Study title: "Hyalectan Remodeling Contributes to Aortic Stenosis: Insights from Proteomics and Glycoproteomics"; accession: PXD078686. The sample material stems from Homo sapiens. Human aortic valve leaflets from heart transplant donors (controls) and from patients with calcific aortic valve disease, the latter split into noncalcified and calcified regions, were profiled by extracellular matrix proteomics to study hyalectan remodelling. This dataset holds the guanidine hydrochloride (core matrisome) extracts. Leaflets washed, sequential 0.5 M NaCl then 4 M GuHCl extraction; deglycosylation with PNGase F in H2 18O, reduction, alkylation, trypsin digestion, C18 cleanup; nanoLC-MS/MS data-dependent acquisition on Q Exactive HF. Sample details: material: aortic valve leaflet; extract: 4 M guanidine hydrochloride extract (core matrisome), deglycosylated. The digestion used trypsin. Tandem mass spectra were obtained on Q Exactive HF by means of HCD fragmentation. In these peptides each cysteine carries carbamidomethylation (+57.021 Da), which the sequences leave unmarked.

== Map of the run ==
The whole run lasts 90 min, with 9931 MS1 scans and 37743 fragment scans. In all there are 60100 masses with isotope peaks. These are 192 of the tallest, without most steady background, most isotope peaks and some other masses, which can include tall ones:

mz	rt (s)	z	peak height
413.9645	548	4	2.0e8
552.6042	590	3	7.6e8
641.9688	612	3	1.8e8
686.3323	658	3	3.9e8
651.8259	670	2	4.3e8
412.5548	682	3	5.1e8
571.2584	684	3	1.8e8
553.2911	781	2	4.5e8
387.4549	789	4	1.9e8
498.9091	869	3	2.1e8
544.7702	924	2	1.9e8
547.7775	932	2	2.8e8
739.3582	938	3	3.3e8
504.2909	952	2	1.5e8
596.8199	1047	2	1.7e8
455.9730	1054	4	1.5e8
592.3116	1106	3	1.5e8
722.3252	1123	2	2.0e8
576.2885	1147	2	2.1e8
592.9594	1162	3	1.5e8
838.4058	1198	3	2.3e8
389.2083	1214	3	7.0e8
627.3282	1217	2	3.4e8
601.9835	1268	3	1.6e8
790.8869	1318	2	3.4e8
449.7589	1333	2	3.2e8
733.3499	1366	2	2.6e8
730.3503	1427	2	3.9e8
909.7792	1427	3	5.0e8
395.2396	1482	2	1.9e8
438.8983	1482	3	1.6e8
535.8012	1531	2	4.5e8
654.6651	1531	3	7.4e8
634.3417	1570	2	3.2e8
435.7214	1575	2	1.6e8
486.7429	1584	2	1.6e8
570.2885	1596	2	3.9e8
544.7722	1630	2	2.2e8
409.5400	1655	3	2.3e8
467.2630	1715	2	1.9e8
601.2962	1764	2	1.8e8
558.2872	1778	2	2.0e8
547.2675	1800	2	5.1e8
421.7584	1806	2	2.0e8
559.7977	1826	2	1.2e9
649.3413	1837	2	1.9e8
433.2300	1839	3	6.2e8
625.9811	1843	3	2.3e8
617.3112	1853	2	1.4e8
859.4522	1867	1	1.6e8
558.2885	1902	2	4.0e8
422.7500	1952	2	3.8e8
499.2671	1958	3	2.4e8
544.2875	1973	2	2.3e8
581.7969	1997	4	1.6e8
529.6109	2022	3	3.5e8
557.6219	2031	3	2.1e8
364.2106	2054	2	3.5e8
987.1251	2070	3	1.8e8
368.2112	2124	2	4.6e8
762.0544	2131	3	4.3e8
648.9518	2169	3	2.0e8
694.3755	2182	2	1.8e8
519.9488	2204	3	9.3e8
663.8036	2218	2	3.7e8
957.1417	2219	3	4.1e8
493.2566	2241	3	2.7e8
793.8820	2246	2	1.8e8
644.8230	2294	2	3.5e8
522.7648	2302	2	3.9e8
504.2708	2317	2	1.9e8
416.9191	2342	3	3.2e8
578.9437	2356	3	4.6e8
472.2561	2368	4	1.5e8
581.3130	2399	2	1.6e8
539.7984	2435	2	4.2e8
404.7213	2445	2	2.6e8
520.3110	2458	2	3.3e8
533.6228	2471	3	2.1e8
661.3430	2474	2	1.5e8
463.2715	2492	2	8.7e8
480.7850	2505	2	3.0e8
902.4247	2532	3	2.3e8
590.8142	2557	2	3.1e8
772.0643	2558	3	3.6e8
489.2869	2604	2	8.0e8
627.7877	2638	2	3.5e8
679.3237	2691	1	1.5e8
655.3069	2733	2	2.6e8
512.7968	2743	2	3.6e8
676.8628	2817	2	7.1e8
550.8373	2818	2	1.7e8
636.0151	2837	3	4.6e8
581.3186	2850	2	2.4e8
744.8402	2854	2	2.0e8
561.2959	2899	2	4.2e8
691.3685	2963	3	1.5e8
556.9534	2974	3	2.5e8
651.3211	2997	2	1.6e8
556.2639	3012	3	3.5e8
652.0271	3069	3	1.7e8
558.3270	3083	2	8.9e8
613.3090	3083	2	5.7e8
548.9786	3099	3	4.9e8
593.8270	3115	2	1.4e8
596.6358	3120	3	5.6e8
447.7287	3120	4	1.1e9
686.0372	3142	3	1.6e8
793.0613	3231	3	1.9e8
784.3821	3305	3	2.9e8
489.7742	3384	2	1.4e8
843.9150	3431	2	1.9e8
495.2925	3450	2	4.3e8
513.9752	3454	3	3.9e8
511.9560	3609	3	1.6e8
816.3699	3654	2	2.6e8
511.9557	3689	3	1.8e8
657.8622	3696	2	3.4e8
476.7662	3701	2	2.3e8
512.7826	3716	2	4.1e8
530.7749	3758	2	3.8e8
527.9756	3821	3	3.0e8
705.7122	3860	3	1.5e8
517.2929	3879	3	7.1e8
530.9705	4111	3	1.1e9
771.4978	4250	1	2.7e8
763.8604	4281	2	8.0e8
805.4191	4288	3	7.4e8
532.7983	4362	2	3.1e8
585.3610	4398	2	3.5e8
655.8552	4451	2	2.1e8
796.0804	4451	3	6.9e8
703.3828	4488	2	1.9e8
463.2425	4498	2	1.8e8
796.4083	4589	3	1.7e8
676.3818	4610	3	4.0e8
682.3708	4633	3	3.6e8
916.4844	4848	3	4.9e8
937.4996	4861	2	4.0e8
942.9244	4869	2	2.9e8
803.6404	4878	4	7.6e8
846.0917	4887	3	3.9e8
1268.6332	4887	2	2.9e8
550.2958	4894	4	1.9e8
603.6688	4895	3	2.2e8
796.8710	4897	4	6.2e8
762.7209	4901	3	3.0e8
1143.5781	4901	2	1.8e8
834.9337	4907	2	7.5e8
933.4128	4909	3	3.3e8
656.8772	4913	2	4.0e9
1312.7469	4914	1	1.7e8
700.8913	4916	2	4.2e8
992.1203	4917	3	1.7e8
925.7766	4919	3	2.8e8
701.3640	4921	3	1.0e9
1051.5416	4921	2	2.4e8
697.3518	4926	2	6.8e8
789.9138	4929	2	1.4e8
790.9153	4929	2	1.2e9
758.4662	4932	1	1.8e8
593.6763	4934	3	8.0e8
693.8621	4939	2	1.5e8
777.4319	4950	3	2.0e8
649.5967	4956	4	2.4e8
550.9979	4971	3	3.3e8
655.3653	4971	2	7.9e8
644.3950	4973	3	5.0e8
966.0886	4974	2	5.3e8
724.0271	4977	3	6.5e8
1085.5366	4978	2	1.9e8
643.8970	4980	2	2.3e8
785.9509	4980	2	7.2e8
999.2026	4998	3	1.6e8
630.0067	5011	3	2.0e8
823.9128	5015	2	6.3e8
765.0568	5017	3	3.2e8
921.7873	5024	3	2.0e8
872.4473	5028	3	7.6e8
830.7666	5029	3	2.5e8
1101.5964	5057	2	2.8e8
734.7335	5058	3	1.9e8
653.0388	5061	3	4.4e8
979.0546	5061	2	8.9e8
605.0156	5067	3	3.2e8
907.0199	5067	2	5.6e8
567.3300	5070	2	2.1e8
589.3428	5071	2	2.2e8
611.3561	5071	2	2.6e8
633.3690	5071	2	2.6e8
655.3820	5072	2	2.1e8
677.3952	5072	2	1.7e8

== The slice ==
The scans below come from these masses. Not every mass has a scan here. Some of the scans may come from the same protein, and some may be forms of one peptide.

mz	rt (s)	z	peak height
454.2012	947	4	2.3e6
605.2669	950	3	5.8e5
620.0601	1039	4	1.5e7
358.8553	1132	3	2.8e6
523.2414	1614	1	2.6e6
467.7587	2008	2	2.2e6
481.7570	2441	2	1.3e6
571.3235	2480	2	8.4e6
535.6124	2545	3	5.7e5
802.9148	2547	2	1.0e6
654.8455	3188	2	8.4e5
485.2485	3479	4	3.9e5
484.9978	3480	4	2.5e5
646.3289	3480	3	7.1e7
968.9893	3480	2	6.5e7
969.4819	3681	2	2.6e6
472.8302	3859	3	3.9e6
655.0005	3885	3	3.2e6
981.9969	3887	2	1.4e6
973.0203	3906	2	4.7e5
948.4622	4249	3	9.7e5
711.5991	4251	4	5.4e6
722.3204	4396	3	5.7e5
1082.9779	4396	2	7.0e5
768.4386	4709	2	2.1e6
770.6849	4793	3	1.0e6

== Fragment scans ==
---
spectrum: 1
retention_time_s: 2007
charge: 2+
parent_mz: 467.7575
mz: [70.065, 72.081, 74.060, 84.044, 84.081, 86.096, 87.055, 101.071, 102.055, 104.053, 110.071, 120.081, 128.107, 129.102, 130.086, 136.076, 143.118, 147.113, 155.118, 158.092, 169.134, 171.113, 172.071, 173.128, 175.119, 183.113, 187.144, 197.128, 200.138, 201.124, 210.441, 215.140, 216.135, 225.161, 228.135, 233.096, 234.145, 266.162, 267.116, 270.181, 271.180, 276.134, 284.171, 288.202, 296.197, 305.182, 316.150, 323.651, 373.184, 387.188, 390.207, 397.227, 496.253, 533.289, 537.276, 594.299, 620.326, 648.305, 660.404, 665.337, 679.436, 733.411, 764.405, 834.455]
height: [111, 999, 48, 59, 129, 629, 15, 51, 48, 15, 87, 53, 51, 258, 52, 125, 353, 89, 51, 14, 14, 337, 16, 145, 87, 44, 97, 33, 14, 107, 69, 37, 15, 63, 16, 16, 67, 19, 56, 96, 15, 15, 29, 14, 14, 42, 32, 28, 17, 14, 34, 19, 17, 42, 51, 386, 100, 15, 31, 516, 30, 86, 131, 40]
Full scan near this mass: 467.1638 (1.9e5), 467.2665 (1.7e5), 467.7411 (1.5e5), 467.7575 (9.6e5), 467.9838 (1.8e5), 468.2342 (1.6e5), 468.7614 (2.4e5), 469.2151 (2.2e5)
Best match: GLVAGFQSR
Chance of being right: 0.99
Not ruled out: n/a
Protein: Dermatopontin (DPT, Q07507)
Peaks accounted for: immonium V at 72.081, immonium Q-17 at 84.044, immonium L/I at 86.096, immonium Q at 101.071, immonium F at 120.081, a2 at 143.118, y1-17 at 158.092, b2 at 171.113, y1 at 175.119, VAG internal at 228.135, b3 at 270.181, FQ internal at 276.134, y3-17 at 373.184, y3 at 390.207, y4 at 537.276, y5 at 594.299, y6-17 at 648.305, y6 at 665.337, y7 at 764.405

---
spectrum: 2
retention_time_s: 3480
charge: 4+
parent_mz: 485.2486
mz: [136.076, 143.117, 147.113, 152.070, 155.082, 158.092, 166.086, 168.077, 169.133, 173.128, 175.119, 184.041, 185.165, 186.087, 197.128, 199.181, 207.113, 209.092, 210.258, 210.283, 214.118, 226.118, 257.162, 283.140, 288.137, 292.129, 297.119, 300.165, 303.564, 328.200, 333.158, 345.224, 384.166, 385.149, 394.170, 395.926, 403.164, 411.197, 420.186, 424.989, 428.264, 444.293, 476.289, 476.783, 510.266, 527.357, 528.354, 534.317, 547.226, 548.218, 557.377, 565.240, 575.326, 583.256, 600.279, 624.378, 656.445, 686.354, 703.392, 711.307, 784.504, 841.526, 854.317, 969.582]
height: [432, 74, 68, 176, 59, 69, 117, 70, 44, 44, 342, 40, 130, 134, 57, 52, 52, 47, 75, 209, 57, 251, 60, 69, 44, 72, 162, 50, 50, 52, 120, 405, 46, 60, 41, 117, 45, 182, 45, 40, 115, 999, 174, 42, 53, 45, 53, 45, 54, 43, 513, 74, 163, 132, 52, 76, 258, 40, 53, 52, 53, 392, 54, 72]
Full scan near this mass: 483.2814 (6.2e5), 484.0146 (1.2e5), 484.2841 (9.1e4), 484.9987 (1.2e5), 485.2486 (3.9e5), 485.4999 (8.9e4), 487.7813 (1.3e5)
Best match: QGFSYQCPQGQVIVAVR as its M+1 isotope
Chance of being right: 0.99
Not ruled out: n/a
Protein: Dermatopontin (DPT, Q07507)
Peaks accounted for: immonium Y at 136.076, a2 at 158.092, b2-18 at 168.077, y1 at 175.119, b2 at 186.087, PQ internal at 226.118, y2-17 at 257.162, PQG internal at 283.140, YQ internal at 292.129, y3-17 at 328.200, b3 at 333.158, y3 at 345.224, b4-17 at 403.164, PQGQ internal at 411.197, b4 at 420.186, y4 at 444.293, y9-17^2 at 476.783, PQGQV internal at 510.266, y5 at 557.377, b5-18 at 565.240, b5 at 583.256, y6 at 656.445, b6 at 711.307, y7 at 784.504, y8 at 841.526, b7-17 at 854.317, y9 at 969.582

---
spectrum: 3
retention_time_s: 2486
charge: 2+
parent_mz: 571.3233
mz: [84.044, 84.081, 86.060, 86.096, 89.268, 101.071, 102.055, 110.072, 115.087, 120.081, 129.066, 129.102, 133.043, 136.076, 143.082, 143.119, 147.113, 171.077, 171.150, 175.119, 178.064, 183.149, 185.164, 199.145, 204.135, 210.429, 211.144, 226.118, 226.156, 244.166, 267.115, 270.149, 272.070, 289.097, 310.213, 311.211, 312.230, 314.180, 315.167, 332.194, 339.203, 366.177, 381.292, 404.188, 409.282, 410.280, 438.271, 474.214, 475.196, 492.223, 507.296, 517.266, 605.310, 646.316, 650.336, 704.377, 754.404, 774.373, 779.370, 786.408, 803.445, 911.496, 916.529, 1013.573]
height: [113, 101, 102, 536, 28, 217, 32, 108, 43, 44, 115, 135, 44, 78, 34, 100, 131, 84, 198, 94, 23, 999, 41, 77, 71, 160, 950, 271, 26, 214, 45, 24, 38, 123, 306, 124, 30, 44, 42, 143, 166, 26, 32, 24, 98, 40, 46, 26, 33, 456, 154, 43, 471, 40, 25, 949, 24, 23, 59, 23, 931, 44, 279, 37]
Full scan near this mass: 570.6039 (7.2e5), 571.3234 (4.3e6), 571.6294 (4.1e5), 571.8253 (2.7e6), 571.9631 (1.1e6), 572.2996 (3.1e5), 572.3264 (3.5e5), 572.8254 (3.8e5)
Best match: GAPLVVICQGK
Chance of being right: 0.99
Not ruled out: n/a
Protein: Dihydropyrimidinase-related protein 3 (DPYSL3, Q14195)
Peaks accounted for: immonium Q-17 at 84.044, immonium K-17 at 84.081, immonium L/I at 86.096, a2 at 101.071, b2 at 129.066, y1-18 at 129.102, immonium C(cam) at 133.043, y1 at 147.113, VV-28 internal at 171.150, PL-28 internal at 183.149, VV internal at 199.145, y2 at 204.135, PL internal at 211.144, b3 at 226.118, CQ internal at 289.097, PLV internal at 310.213, LVV internal at 312.230, y3-18 at 314.180, y3-17 at 315.167, y3 at 332.194, b4 at 339.203, PLVV internal at 409.282, b5 at 438.271, y4-18 at 474.214, y4-17 at 475.196, y4 at 492.223, y9^2 at 507.296, y5 at 605.310, y6 at 704.377, y7 at 803.445, y8 at 916.529, y9 at 1013.573

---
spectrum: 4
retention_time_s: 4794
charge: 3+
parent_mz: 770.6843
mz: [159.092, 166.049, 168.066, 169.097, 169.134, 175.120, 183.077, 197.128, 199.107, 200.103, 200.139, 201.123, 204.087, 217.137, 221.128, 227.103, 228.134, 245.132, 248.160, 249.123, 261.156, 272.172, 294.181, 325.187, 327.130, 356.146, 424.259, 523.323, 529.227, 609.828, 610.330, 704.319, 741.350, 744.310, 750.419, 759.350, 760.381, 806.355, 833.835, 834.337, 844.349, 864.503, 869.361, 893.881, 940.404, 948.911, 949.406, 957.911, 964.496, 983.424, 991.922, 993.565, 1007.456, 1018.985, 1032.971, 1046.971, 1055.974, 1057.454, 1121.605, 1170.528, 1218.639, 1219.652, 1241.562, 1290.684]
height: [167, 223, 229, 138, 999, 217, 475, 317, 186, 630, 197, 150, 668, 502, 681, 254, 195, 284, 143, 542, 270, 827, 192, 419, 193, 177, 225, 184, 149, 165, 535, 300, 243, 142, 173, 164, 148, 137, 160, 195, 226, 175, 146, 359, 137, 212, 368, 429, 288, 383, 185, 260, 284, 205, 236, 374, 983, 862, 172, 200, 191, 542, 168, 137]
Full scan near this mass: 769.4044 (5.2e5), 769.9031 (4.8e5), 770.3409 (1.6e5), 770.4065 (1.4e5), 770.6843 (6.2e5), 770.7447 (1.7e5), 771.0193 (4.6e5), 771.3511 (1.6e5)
Best match: AQPVQVAEGSEPDGFWEALGGK + a calcium ion in place of two protons (+37.947 Da) (site open)
Chance of being right: 0.40
Not ruled out: n/a
Protein: Gelsolin (GSN, P06396), if the peptide is right
Peaks accounted for: immonium W at 159.092, b2-17 at 183.077, b2 at 200.103, LGG internal at 228.134, y3 at 261.156, QPV internal at 325.187, PVQV internal at 424.259, y20^3 at 704.319, y14^2 at 744.310, y16^2 at 844.349, y17^2 at 893.881, y18-18^2 at 948.911, y18-17^2 at 949.406, y18^2 at 957.911, y19^2 at 1007.456, y20-18^2 at 1046.971, y20^2 at 1055.974

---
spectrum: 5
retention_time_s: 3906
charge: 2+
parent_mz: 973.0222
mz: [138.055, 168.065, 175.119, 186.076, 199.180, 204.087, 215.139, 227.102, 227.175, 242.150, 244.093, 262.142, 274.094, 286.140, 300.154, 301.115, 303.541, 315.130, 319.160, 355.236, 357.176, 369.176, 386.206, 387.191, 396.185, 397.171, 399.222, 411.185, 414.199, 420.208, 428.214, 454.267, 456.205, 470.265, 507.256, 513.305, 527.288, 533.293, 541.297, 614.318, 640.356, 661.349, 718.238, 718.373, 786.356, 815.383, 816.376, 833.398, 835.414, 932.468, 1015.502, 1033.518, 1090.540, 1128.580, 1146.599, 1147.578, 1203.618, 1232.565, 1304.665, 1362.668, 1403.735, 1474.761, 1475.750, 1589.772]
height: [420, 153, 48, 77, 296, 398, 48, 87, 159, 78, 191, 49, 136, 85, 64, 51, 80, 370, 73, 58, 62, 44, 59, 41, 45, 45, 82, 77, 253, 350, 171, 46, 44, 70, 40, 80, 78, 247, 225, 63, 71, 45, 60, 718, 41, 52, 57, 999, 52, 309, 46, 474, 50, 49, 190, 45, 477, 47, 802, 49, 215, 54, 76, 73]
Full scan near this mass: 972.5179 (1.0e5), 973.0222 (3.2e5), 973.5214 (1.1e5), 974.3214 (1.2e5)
Best match: LIQDAVTGLTVN(+0.98)GQITGDK as its M+1 isotope
Chance of being right: 0.90
Not ruled out: n/a
Protein: Inter-alpha-trypsin inhibitor heavy chain H3 (ITIH3, Q06033)
Peaks accounted for: a2 at 199.180, LT internal at 215.139, b2 at 227.175, IQ internal at 242.150, QD internal at 244.093, y2 at 262.142, DAV internal at 286.140, N(+0.98)GQ internal at 301.115, QDA internal at 315.130, y3 at 319.160, b3 at 355.236, IQD internal at 357.176, QDAV internal at 414.199, y4 at 420.208, IQDA internal at 428.214, b4 at 470.265, a5 at 513.305, y5 at 533.293, b5 at 541.297, b6 at 640.356, y6 at 661.349, y7 at 718.373, y8-18 at 815.383, y8-17 at 816.376, y8 at 833.398, y9 at 932.468, y10-18 at 1015.502, y10 at 1033.518, y11-18 at 1128.580, y11 at 1146.599, y12 at 1203.618, y13 at 1304.665, y14 at 1403.735, y15 at 1474.761

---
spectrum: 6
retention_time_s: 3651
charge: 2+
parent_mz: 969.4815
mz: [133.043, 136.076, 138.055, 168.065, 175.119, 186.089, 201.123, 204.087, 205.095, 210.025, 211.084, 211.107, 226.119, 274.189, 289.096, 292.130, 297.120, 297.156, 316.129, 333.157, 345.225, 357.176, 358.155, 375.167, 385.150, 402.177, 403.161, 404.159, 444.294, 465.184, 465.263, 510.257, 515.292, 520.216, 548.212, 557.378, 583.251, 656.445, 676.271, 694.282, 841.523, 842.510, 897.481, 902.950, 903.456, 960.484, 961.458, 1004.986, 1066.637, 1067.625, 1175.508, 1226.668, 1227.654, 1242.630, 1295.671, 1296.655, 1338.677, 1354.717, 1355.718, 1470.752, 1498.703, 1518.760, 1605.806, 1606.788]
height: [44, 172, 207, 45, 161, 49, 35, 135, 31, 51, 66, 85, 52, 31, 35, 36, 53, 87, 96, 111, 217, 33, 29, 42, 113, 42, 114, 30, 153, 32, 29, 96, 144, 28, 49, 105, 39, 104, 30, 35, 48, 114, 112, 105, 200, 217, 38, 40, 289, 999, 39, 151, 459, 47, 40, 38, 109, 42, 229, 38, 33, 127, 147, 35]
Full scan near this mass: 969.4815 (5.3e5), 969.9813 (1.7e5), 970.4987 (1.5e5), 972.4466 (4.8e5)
Best match: QGFSYQCPQGQ(+0.98)VIVAVR
Chance of being right: 0.55
Not ruled out: QGFSYQCPQ(+0.98)GQVIVAVR (confidence 0.40)
Positional isomers that this scan does not fully resolve.
Protein: Dermatopontin (DPT, Q07507)
Peaks accounted for (first sequence): immonium C(cam) at 133.043, immonium Y at 136.076, y1 at 175.119, b2 at 186.089, GF internal at 205.095, PQ internal at 226.119, y2 at 274.189, QC internal at 289.096, YQ internal at 292.130, b3-17 at 316.129, b3 at 333.157, y3 at 345.225, b4-18 at 402.177, b4-17 at 403.161, y4 at 444.294, y5 at 557.378, b5 at 583.251, y6 at 656.445, b6-17 at 694.282, y8 at 842.510, parent-18^2 at 960.484, y10 at 1067.625, y11 at 1227.654, y12-17 at 1338.677, y12 at 1355.718, y13 at 1518.760, y14 at 1605.806

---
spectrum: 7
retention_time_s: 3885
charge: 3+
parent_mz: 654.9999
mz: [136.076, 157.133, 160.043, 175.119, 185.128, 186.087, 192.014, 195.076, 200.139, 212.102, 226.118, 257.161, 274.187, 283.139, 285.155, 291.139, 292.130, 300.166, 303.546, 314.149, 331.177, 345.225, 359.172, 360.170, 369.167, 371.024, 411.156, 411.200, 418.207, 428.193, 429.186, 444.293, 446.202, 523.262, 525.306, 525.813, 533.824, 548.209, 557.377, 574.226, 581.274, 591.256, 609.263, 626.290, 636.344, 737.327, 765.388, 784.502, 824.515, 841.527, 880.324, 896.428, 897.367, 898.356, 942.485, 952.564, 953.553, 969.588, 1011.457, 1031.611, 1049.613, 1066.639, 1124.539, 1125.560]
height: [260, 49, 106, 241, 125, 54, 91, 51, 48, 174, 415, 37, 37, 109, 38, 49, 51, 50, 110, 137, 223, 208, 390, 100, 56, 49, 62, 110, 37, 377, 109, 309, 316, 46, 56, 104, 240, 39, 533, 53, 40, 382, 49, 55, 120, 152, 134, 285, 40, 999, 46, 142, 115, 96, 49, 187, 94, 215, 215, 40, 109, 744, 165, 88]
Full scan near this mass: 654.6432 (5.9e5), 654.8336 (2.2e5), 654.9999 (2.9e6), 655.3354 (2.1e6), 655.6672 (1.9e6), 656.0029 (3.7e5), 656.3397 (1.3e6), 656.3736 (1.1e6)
Best match: (+26.02)-QGFSYQCPQGQVIVAVR
Chance of being right: 0.90
Not ruled out: n/a
Protein: Dermatopontin (DPT, Q07507)
Peaks accounted for: immonium Y at 136.076, y1 at 175.119, QG internal at 186.087, b2-17 at 195.076, b2 at 212.102, PQ internal at 226.118, y2-17 at 257.161, y2 at 274.187, PQG internal at 283.139, GQV internal at 285.155, YQ internal at 292.130, a3 at 331.177, y3 at 345.225, b3 at 359.172, PQGQ internal at 411.200, a4 at 418.207, b4-18 at 428.193, y4 at 444.293, b4 at 446.202, y10-17^2 at 525.306, y10^2 at 533.824, y5 at 557.377, a5 at 581.274, b5-18 at 591.256, b5 at 609.263, b6 at 737.327, y7 at 784.502, y8 at 841.527, b7-17 at 880.324, b7 at 897.367, y9-17 at 952.564, y9 at 969.588, y10-17 at 1049.613, y10 at 1066.639

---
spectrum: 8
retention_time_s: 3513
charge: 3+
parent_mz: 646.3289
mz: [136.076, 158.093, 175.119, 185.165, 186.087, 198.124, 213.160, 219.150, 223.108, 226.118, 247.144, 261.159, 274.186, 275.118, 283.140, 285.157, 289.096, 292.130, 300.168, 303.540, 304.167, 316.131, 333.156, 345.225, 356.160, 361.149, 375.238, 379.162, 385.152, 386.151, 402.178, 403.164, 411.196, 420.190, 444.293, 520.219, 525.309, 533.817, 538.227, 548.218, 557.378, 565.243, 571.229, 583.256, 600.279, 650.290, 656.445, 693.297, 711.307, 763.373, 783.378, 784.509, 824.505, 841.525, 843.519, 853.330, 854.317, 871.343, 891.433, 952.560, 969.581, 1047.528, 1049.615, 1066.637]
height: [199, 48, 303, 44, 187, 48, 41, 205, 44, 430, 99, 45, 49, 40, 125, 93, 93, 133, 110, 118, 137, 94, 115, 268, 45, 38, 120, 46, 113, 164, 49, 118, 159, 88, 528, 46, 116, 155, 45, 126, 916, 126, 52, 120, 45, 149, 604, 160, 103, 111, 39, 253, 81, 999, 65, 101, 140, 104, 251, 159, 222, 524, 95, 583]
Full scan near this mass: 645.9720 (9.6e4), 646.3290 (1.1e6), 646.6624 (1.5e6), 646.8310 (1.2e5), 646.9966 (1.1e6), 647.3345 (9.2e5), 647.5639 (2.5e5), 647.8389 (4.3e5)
Relative to scan 7, the neutral mass is about 26.01 Da lighter. Recurring here: that scan's y3, y4, y5, y7, y8, y9, y10 and y10^2. Moved by the same mass: that scan's b2 to 186.087, b3 to 333.156, b4 to 420.190, b5 to 583.256, b6 to 711.307.
Best match: QGFSYQCPQGQVIVAVR
Chance of being right: 0.99
Not ruled out: n/a
Protein: Dermatopontin (DPT, Q07507)
Peaks accounted for: immonium Y at 136.076, a2 at 158.093, y1 at 175.119, VI-28 internal at 185.165, b2 at 186.087, PQ-28 internal at 198.124, VI internal at 213.160, PQ internal at 226.118, y2 at 274.186, PQG internal at 283.140, GQV internal at 285.157, QC internal at 289.096, YQ internal at 292.130, b3-17 at 316.131, b3 at 333.156, y3 at 345.225, SYQ-18 internal at 361.149, SYQ internal at 379.162, QCP internal at 386.151, b4-18 at 402.178, b4-17 at 403.164, PQGQ internal at 411.196, b4 at 420.190, y4 at 444.293, y10-17^2 at 525.309, y10^2 at 533.817, y5 at 557.378, b5-18 at 565.243, b5 at 583.256, y6 at 656.445, b6-18 at 693.297, b6 at 711.307, y7 at 784.509, y8-17 at 824.505, y8 at 841.525, b7-18 at 853.330, b7-17 at 854.317, b7 at 871.343, y9-17 at 952.560, y9 at 969.581, y10-17 at 1049.615, y10 at 1066.637

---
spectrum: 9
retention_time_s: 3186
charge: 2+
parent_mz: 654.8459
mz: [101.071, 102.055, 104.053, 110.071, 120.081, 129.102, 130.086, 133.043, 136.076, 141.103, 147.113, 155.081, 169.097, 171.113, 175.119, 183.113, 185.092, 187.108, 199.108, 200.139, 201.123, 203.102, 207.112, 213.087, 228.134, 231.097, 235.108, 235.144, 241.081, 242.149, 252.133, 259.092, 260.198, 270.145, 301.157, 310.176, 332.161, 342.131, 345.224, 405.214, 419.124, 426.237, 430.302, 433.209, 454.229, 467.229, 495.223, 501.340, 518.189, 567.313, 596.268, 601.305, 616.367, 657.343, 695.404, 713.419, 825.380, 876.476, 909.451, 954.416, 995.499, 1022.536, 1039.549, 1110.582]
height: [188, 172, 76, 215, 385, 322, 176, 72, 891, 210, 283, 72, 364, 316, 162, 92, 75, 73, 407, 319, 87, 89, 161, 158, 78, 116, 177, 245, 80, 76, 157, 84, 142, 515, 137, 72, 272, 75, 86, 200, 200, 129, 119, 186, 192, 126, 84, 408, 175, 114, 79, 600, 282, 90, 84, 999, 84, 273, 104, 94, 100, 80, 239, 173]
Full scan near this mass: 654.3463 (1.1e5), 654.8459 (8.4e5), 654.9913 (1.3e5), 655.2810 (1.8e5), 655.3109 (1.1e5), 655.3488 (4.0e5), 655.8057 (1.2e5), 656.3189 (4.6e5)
Best match: TPAYYPN(+0.98)AGLIK
Chance of being right: 0.99
Not ruled out: n/a
Protein: Apolipoprotein(a) (LPA, P08519)
Peaks accounted for: y1-18 at 129.102, y1-17 at 130.086, immonium Y at 136.076, PA-28 internal at 141.103, y1 at 147.113, PA internal at 169.097, a2 at 171.113, PN(+0.98)-28 internal at 185.092, b2 at 199.108, AY-28 internal at 207.112, PN(+0.98) internal at 213.087, AY internal at 235.108, a3 at 242.149, b3-18 at 252.133, y2 at 260.198, b3 at 270.145, PAY internal at 332.161, a4 at 405.214, y4 at 430.302, b4 at 433.209, PN(+0.98)AGL internal at 454.229, PAYY internal at 495.223, y5 at 501.340, PN(+0.98)AGLI internal at 567.313, b5 at 596.268, y6 at 616.367, y7 at 713.419, y8 at 876.476, y9 at 1039.549, y10 at 1110.582

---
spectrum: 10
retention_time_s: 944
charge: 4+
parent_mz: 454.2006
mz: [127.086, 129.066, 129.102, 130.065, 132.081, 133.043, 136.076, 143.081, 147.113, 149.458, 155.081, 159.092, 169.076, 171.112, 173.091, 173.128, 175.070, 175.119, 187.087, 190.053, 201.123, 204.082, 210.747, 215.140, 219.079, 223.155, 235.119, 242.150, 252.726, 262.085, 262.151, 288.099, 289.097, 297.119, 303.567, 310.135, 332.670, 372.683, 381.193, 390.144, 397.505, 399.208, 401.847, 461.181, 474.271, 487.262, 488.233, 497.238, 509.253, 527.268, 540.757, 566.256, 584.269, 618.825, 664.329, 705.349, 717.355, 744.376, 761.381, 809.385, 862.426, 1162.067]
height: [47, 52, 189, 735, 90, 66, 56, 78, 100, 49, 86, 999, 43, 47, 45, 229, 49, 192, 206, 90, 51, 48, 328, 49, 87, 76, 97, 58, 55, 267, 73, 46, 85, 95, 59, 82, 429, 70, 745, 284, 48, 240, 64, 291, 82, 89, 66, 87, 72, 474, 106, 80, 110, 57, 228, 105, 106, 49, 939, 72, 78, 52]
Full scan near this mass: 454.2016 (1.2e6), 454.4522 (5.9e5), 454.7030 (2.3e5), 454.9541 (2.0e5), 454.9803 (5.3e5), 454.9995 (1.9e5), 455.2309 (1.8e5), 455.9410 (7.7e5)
Best match: TCQAWSSMTPHQHSR
Chance of being right: 0.99
Not ruled out: n/a
Protein: Apolipoprotein(a) (LPA, P08519) (or a close relative)
Peaks accounted for: immonium C(cam) at 133.043, immonium W at 159.092, SS internal at 175.070, y1 at 175.119, SM internal at 219.079, PH internal at 235.119, b2 at 262.085, y2 at 262.151, CQ internal at 289.097, y5^2 at 332.670, y6-17^2 at 372.683, y6^2 at 381.193, b3 at 390.144, y3 at 399.208, b4 at 461.181, y8-18^2 at 488.233, y8^2 at 497.238, y4-18 at 509.253, y4 at 527.268, y9^2 at 540.757, y10^2 at 584.269, y5 at 664.329, y6 at 761.381, y7 at 862.426

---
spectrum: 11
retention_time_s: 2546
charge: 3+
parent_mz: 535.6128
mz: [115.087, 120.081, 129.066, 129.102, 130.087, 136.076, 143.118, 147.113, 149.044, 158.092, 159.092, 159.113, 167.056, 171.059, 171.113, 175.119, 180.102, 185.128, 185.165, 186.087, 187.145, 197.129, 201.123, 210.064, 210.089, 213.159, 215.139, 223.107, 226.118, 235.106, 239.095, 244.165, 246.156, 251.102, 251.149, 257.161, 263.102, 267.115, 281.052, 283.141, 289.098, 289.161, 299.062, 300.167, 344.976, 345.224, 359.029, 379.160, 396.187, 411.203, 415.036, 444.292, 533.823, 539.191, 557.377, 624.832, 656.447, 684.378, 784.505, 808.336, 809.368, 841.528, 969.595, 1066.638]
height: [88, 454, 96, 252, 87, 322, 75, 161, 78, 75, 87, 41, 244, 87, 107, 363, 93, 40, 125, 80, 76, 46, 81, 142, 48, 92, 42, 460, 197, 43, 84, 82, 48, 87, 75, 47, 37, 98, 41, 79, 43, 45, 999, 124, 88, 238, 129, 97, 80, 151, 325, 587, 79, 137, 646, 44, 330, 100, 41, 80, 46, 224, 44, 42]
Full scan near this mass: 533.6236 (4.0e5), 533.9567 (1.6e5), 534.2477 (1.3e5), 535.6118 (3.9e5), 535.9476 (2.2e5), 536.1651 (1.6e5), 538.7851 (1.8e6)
Against scan 8, this peptide measures about 332.15 Da lighter. Shared peaks include that scan's y3, y4, y5, y6, y7, y8, y10 and y10^2. Moved by the same mass: scan 8's b5 to 251.102 (b2 here), b6 to 379.160 (b3 here), b7 to 539.191 (b4 here).
Best match: SYQCPQGQVIVAVR
Chance of being right: 0.99
Not ruled out: n/a
Protein: Dermatopontin (DPT, Q07507)
Peaks accounted for: immonium Y at 136.076, y1-17 at 158.092, y1 at 175.119, a2 at 223.107, b2 at 251.102, y2-17 at 257.161, PQG internal at 283.141, y3 at 345.224, b3 at 379.160, y4 at 444.292, y10^2 at 533.823, b4 at 539.191, y5 at 557.377, y6 at 656.447, y7 at 784.505, y8 at 841.528, y10 at 1066.638

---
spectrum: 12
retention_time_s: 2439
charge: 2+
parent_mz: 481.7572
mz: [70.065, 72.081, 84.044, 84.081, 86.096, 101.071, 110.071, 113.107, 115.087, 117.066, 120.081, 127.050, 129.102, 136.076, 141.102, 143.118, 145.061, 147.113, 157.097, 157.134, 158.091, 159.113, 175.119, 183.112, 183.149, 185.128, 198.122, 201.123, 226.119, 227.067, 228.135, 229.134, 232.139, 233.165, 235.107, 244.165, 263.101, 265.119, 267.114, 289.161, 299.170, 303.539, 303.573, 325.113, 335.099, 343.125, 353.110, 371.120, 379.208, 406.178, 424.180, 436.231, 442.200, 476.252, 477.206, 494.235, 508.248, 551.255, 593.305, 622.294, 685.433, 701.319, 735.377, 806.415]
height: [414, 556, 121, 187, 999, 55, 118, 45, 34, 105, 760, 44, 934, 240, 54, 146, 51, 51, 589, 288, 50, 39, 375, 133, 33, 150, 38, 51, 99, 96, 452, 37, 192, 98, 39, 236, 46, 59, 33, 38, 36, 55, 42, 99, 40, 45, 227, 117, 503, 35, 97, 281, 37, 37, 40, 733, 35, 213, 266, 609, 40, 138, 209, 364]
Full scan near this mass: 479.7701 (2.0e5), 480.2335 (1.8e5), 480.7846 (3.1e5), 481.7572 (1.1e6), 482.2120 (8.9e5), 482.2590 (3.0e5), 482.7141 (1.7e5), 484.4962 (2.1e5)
Best match: GVALADFNR
Chance of being right: 0.99
Not ruled out: n/a
Protein: Cartilage acidic protein 1 (CRTAC1, Q9NQ79)
Peaks accounted for: immonium V at 72.081, immonium L/I at 86.096, immonium F at 120.081, a2 at 129.102, b2 at 157.097, AL-28 internal at 157.134, y1-17 at 158.091, y1 at 175.119, AL internal at 185.128, b3 at 228.135, DF-28 internal at 235.107, DF internal at 263.101, y2 at 289.161, y3 at 436.231, y4 at 551.255, y5 at 622.294, y6 at 735.377, y7 at 806.415

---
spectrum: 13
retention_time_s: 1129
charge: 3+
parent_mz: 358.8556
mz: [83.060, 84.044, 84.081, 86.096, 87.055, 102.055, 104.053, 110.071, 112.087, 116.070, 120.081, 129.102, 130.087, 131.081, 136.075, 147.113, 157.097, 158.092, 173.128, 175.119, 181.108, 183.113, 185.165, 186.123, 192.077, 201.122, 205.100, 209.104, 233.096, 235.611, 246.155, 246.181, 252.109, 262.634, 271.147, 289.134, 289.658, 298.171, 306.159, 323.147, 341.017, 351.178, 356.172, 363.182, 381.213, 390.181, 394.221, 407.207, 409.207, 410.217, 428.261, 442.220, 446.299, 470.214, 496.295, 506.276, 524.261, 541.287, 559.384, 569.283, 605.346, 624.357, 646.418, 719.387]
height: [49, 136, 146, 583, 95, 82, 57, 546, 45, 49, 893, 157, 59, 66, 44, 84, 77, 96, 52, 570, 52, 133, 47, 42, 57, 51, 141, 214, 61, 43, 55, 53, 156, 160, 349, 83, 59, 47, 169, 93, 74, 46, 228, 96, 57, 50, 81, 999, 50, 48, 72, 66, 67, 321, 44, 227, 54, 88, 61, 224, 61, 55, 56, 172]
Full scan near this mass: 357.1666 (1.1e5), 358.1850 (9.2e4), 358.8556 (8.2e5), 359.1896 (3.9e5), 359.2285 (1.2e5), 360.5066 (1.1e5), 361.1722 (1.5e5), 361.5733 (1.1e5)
Best match: FAHNVVTMR
Chance of being right: 0.99
Not ruled out: n/a
Protein: Inter-alpha-trypsin inhibitor heavy chain H3 (ITIH3, Q06033)
Peaks accounted for: immonium N at 87.055, immonium M at 104.053, immonium H at 110.071, immonium R-17 at 112.087, immonium F at 120.081, y1-17 at 158.092, VT-28 internal at 173.128, y1 at 175.119, AH-28 internal at 181.108, VT-18 internal at 183.113, VT internal at 201.122, TM-28 internal at 205.100, AH internal at 209.104, TM internal at 233.096, b4^2 at 235.611, HN internal at 252.109, y2-17 at 289.134, y2 at 306.159, AHN internal at 323.147, HNV internal at 351.178, b3 at 356.172, y3-17 at 390.181, y3 at 407.207, a4 at 442.220, b4 at 470.214, y4 at 506.276, a5 at 541.287, b5 at 569.283, y5 at 605.346, y6 at 719.387

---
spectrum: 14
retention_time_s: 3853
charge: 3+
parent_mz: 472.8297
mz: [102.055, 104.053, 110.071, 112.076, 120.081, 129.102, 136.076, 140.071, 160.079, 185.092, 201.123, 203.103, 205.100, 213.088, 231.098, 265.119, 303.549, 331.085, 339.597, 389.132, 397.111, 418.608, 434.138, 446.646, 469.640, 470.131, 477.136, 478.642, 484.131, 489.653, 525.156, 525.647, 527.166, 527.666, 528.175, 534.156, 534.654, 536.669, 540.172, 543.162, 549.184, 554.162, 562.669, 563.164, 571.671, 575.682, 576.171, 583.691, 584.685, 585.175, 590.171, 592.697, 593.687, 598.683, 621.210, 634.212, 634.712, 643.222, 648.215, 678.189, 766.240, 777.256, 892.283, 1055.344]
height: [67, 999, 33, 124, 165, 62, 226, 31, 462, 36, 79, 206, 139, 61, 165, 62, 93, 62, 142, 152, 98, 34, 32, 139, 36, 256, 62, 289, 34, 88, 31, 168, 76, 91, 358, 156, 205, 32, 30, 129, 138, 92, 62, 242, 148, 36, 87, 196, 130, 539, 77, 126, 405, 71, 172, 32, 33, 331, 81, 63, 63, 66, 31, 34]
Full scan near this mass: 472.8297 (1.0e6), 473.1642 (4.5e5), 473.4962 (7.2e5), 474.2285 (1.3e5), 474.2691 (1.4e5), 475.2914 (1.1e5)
Best match: MTEYDCEFANV + a calcium ion in place of two protons (+37.947 Da) (site open)
Chance of being right: 0.35
Not ruled out: n/a
Protein: Dermatopontin (DPT, Q07507), if the peptide is right
Peaks accounted for: immonium E at 102.055, immonium M at 104.053, immonium F at 120.081, immonium Y at 136.076, a2 at 205.100, y6 at 777.256, y7 at 892.283, y8 at 1055.344

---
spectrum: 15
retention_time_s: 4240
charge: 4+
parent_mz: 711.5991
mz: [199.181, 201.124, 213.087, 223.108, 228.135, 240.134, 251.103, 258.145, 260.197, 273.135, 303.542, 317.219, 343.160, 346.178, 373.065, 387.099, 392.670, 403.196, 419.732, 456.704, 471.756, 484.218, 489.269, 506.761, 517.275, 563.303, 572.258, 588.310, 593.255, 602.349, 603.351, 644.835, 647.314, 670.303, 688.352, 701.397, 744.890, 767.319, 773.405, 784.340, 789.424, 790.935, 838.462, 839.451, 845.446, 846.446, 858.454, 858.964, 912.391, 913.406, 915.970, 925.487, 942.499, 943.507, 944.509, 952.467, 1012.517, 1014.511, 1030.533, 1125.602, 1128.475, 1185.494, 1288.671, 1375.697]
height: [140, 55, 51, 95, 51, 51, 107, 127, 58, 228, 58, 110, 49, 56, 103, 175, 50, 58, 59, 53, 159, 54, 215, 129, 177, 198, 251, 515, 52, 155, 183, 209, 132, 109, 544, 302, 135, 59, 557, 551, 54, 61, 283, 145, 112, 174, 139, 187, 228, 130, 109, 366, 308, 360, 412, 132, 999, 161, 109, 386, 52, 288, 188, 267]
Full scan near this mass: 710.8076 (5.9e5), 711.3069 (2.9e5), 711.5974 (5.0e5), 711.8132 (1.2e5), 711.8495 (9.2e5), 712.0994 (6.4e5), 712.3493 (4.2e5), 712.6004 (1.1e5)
Best match: NWRDPDQTDGLGLSYLSSHIANVER
Chance of being right: 0.99
Not ruled out: n/a
Protein: Gelsolin (GSN, P06396)
Peaks accounted for: LS internal at 201.124, DP internal at 213.087, SY-28 internal at 223.108, GLG internal at 228.135, GLS-18 internal at 240.134, SY internal at 251.103, GLS internal at 258.145, a2 at 273.135, NVE internal at 343.160, b6^2 at 392.670, y7^2 at 419.732, b7^2 at 456.704, RDPD internal at 484.218, y9^2 at 506.761, y4 at 517.275, y10^2 at 563.303, b4 at 572.258, y5 at 588.310, b10^2 at 593.255, y11^2 at 644.835, y12^2 at 688.352, y6 at 701.397, y13^2 at 744.890, b6-17 at 767.319, y14^2 at 773.405, b6 at 784.340, y7 at 838.462, y16^2 at 858.454, y16^2 13C at 858.964, b7 at 912.391, y17^2 at 915.970, y8 at 925.487, y9 at 1012.517, y19^2 at 1030.533, y10 at 1125.602, b9 at 1128.475, b10 at 1185.494, y11 at 1288.671, y12 at 1375.697

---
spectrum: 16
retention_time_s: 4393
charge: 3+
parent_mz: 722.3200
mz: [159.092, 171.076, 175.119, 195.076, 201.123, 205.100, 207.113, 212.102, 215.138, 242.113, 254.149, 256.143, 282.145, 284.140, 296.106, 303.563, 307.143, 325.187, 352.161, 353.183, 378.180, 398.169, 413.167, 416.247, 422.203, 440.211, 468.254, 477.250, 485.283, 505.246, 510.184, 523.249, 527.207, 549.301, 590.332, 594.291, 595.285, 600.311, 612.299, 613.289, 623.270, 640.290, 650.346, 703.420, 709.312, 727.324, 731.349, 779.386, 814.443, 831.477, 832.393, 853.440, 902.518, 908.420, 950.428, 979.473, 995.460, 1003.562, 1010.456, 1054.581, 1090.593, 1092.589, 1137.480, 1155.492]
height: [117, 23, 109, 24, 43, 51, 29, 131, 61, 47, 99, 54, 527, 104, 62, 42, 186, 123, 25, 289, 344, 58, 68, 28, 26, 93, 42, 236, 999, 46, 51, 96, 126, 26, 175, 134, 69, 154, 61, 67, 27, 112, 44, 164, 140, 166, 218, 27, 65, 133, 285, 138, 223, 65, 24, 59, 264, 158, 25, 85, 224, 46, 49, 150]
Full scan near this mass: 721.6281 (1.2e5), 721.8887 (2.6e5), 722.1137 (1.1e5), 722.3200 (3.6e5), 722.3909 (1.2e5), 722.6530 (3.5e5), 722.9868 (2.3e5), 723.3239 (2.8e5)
Best match: NPDAEISPWCYTMDPNVR
Chance of being right: 0.99
Not ruled out: n/a
Protein: Apolipoprotein(a) (LPA, P08519)
Peaks accounted for: immonium W at 159.092, y1 at 175.119, b2-17 at 195.076, IS internal at 201.123, b2 at 212.102, PW-28 internal at 256.143, PW internal at 284.140, b4 at 398.169, PDAE internal at 413.167, y4-17 at 468.254, y4 at 485.283, b5-17 at 510.184, b5 at 527.207, y5 at 600.311, a6 at 612.299, b6-17 at 623.270, b6 at 640.290, b7-18 at 709.312, b7 at 727.324, y6 at 731.349, y7 at 832.393, y8 at 995.460, b9 at 1010.456, y9-18 at 1137.480, y9 at 1155.492

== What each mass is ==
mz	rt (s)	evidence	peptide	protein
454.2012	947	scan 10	TCQAWSSMTPHQHSR	LPA (or a close relative)
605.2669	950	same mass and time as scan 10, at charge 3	TCQAWSSMTPHQHSR	LPA (or a close relative)
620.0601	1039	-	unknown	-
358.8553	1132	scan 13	FAHNVVTMR	ITIH3
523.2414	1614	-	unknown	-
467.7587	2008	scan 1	GLVAGFQSR	DPT
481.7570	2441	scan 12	GVALADFNR	CRTAC1
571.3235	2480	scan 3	GAPLVVICQGK	DPYSL3
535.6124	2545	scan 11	SYQCPQGQVIVAVR	DPT
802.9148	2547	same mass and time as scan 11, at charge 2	SYQCPQGQVIVAVR	DPT
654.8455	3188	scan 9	TPAYYPN(+0.98)AGLIK	LPA
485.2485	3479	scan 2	QGFSYQCPQGQVIVAVR as its M+1 isotope	DPT
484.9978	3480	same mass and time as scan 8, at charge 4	QGFSYQCPQGQVIVAVR	DPT
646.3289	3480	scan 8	QGFSYQCPQGQVIVAVR	DPT
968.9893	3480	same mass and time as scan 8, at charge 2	QGFSYQCPQGQVIVAVR	DPT
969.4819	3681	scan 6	QGFSYQCPQGQ(+0.98)VIVAVR (site uncertain)	DPT
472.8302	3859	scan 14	MTEYDCEFANV + a calcium ion in place of two protons (+37.947 Da) (site open) (only a guess)	DPT, if the peptide is right
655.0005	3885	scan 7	(+26.02)-QGFSYQCPQGQVIVAVR	DPT
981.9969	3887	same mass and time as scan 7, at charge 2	(+26.02)-QGFSYQCPQGQVIVAVR	DPT
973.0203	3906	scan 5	LIQDAVTGLTVN(+0.98)GQITGDK as its M+1 isotope	ITIH3
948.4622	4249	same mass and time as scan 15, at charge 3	NWRDPDQTDGLGLSYLSSHIANVER	GSN
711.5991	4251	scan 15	NWRDPDQTDGLGLSYLSSHIANVER	GSN
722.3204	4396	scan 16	NPDAEISPWCYTMDPNVR	LPA
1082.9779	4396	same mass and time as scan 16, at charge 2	NPDAEISPWCYTMDPNVR	LPA
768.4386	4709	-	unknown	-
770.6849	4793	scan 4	AQPVQVAEGSEPDGFWEALGGK with a calcium ion in place of two protons (+37.947 Da); the site is not settled (only a guess)	GSN, if the peptide is right

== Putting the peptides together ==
- Scans 1, 2, 6, 7, 8 and 11: 3 peptides of Dermatopontin (DPT, Q07507). These scans cover residues 44-60 and 110-118 of its 201 residues. Scan 14 may belong here too.
- Scans 5 and 13: 2 peptides of Inter-alpha-trypsin inhibitor heavy chain H3 (ITIH3, Q06033). These scans cover residues 58-66 and 679-697 of its 890 residues.
- Scans 9, 10 and 16: 3 peptides of Apolipoprotein(a) (LPA, P08519). These scans cover residues 975-986, 1074-1088 and 1219-1236 of its 2040 residues. 1 of the peptides could also come from a close relative.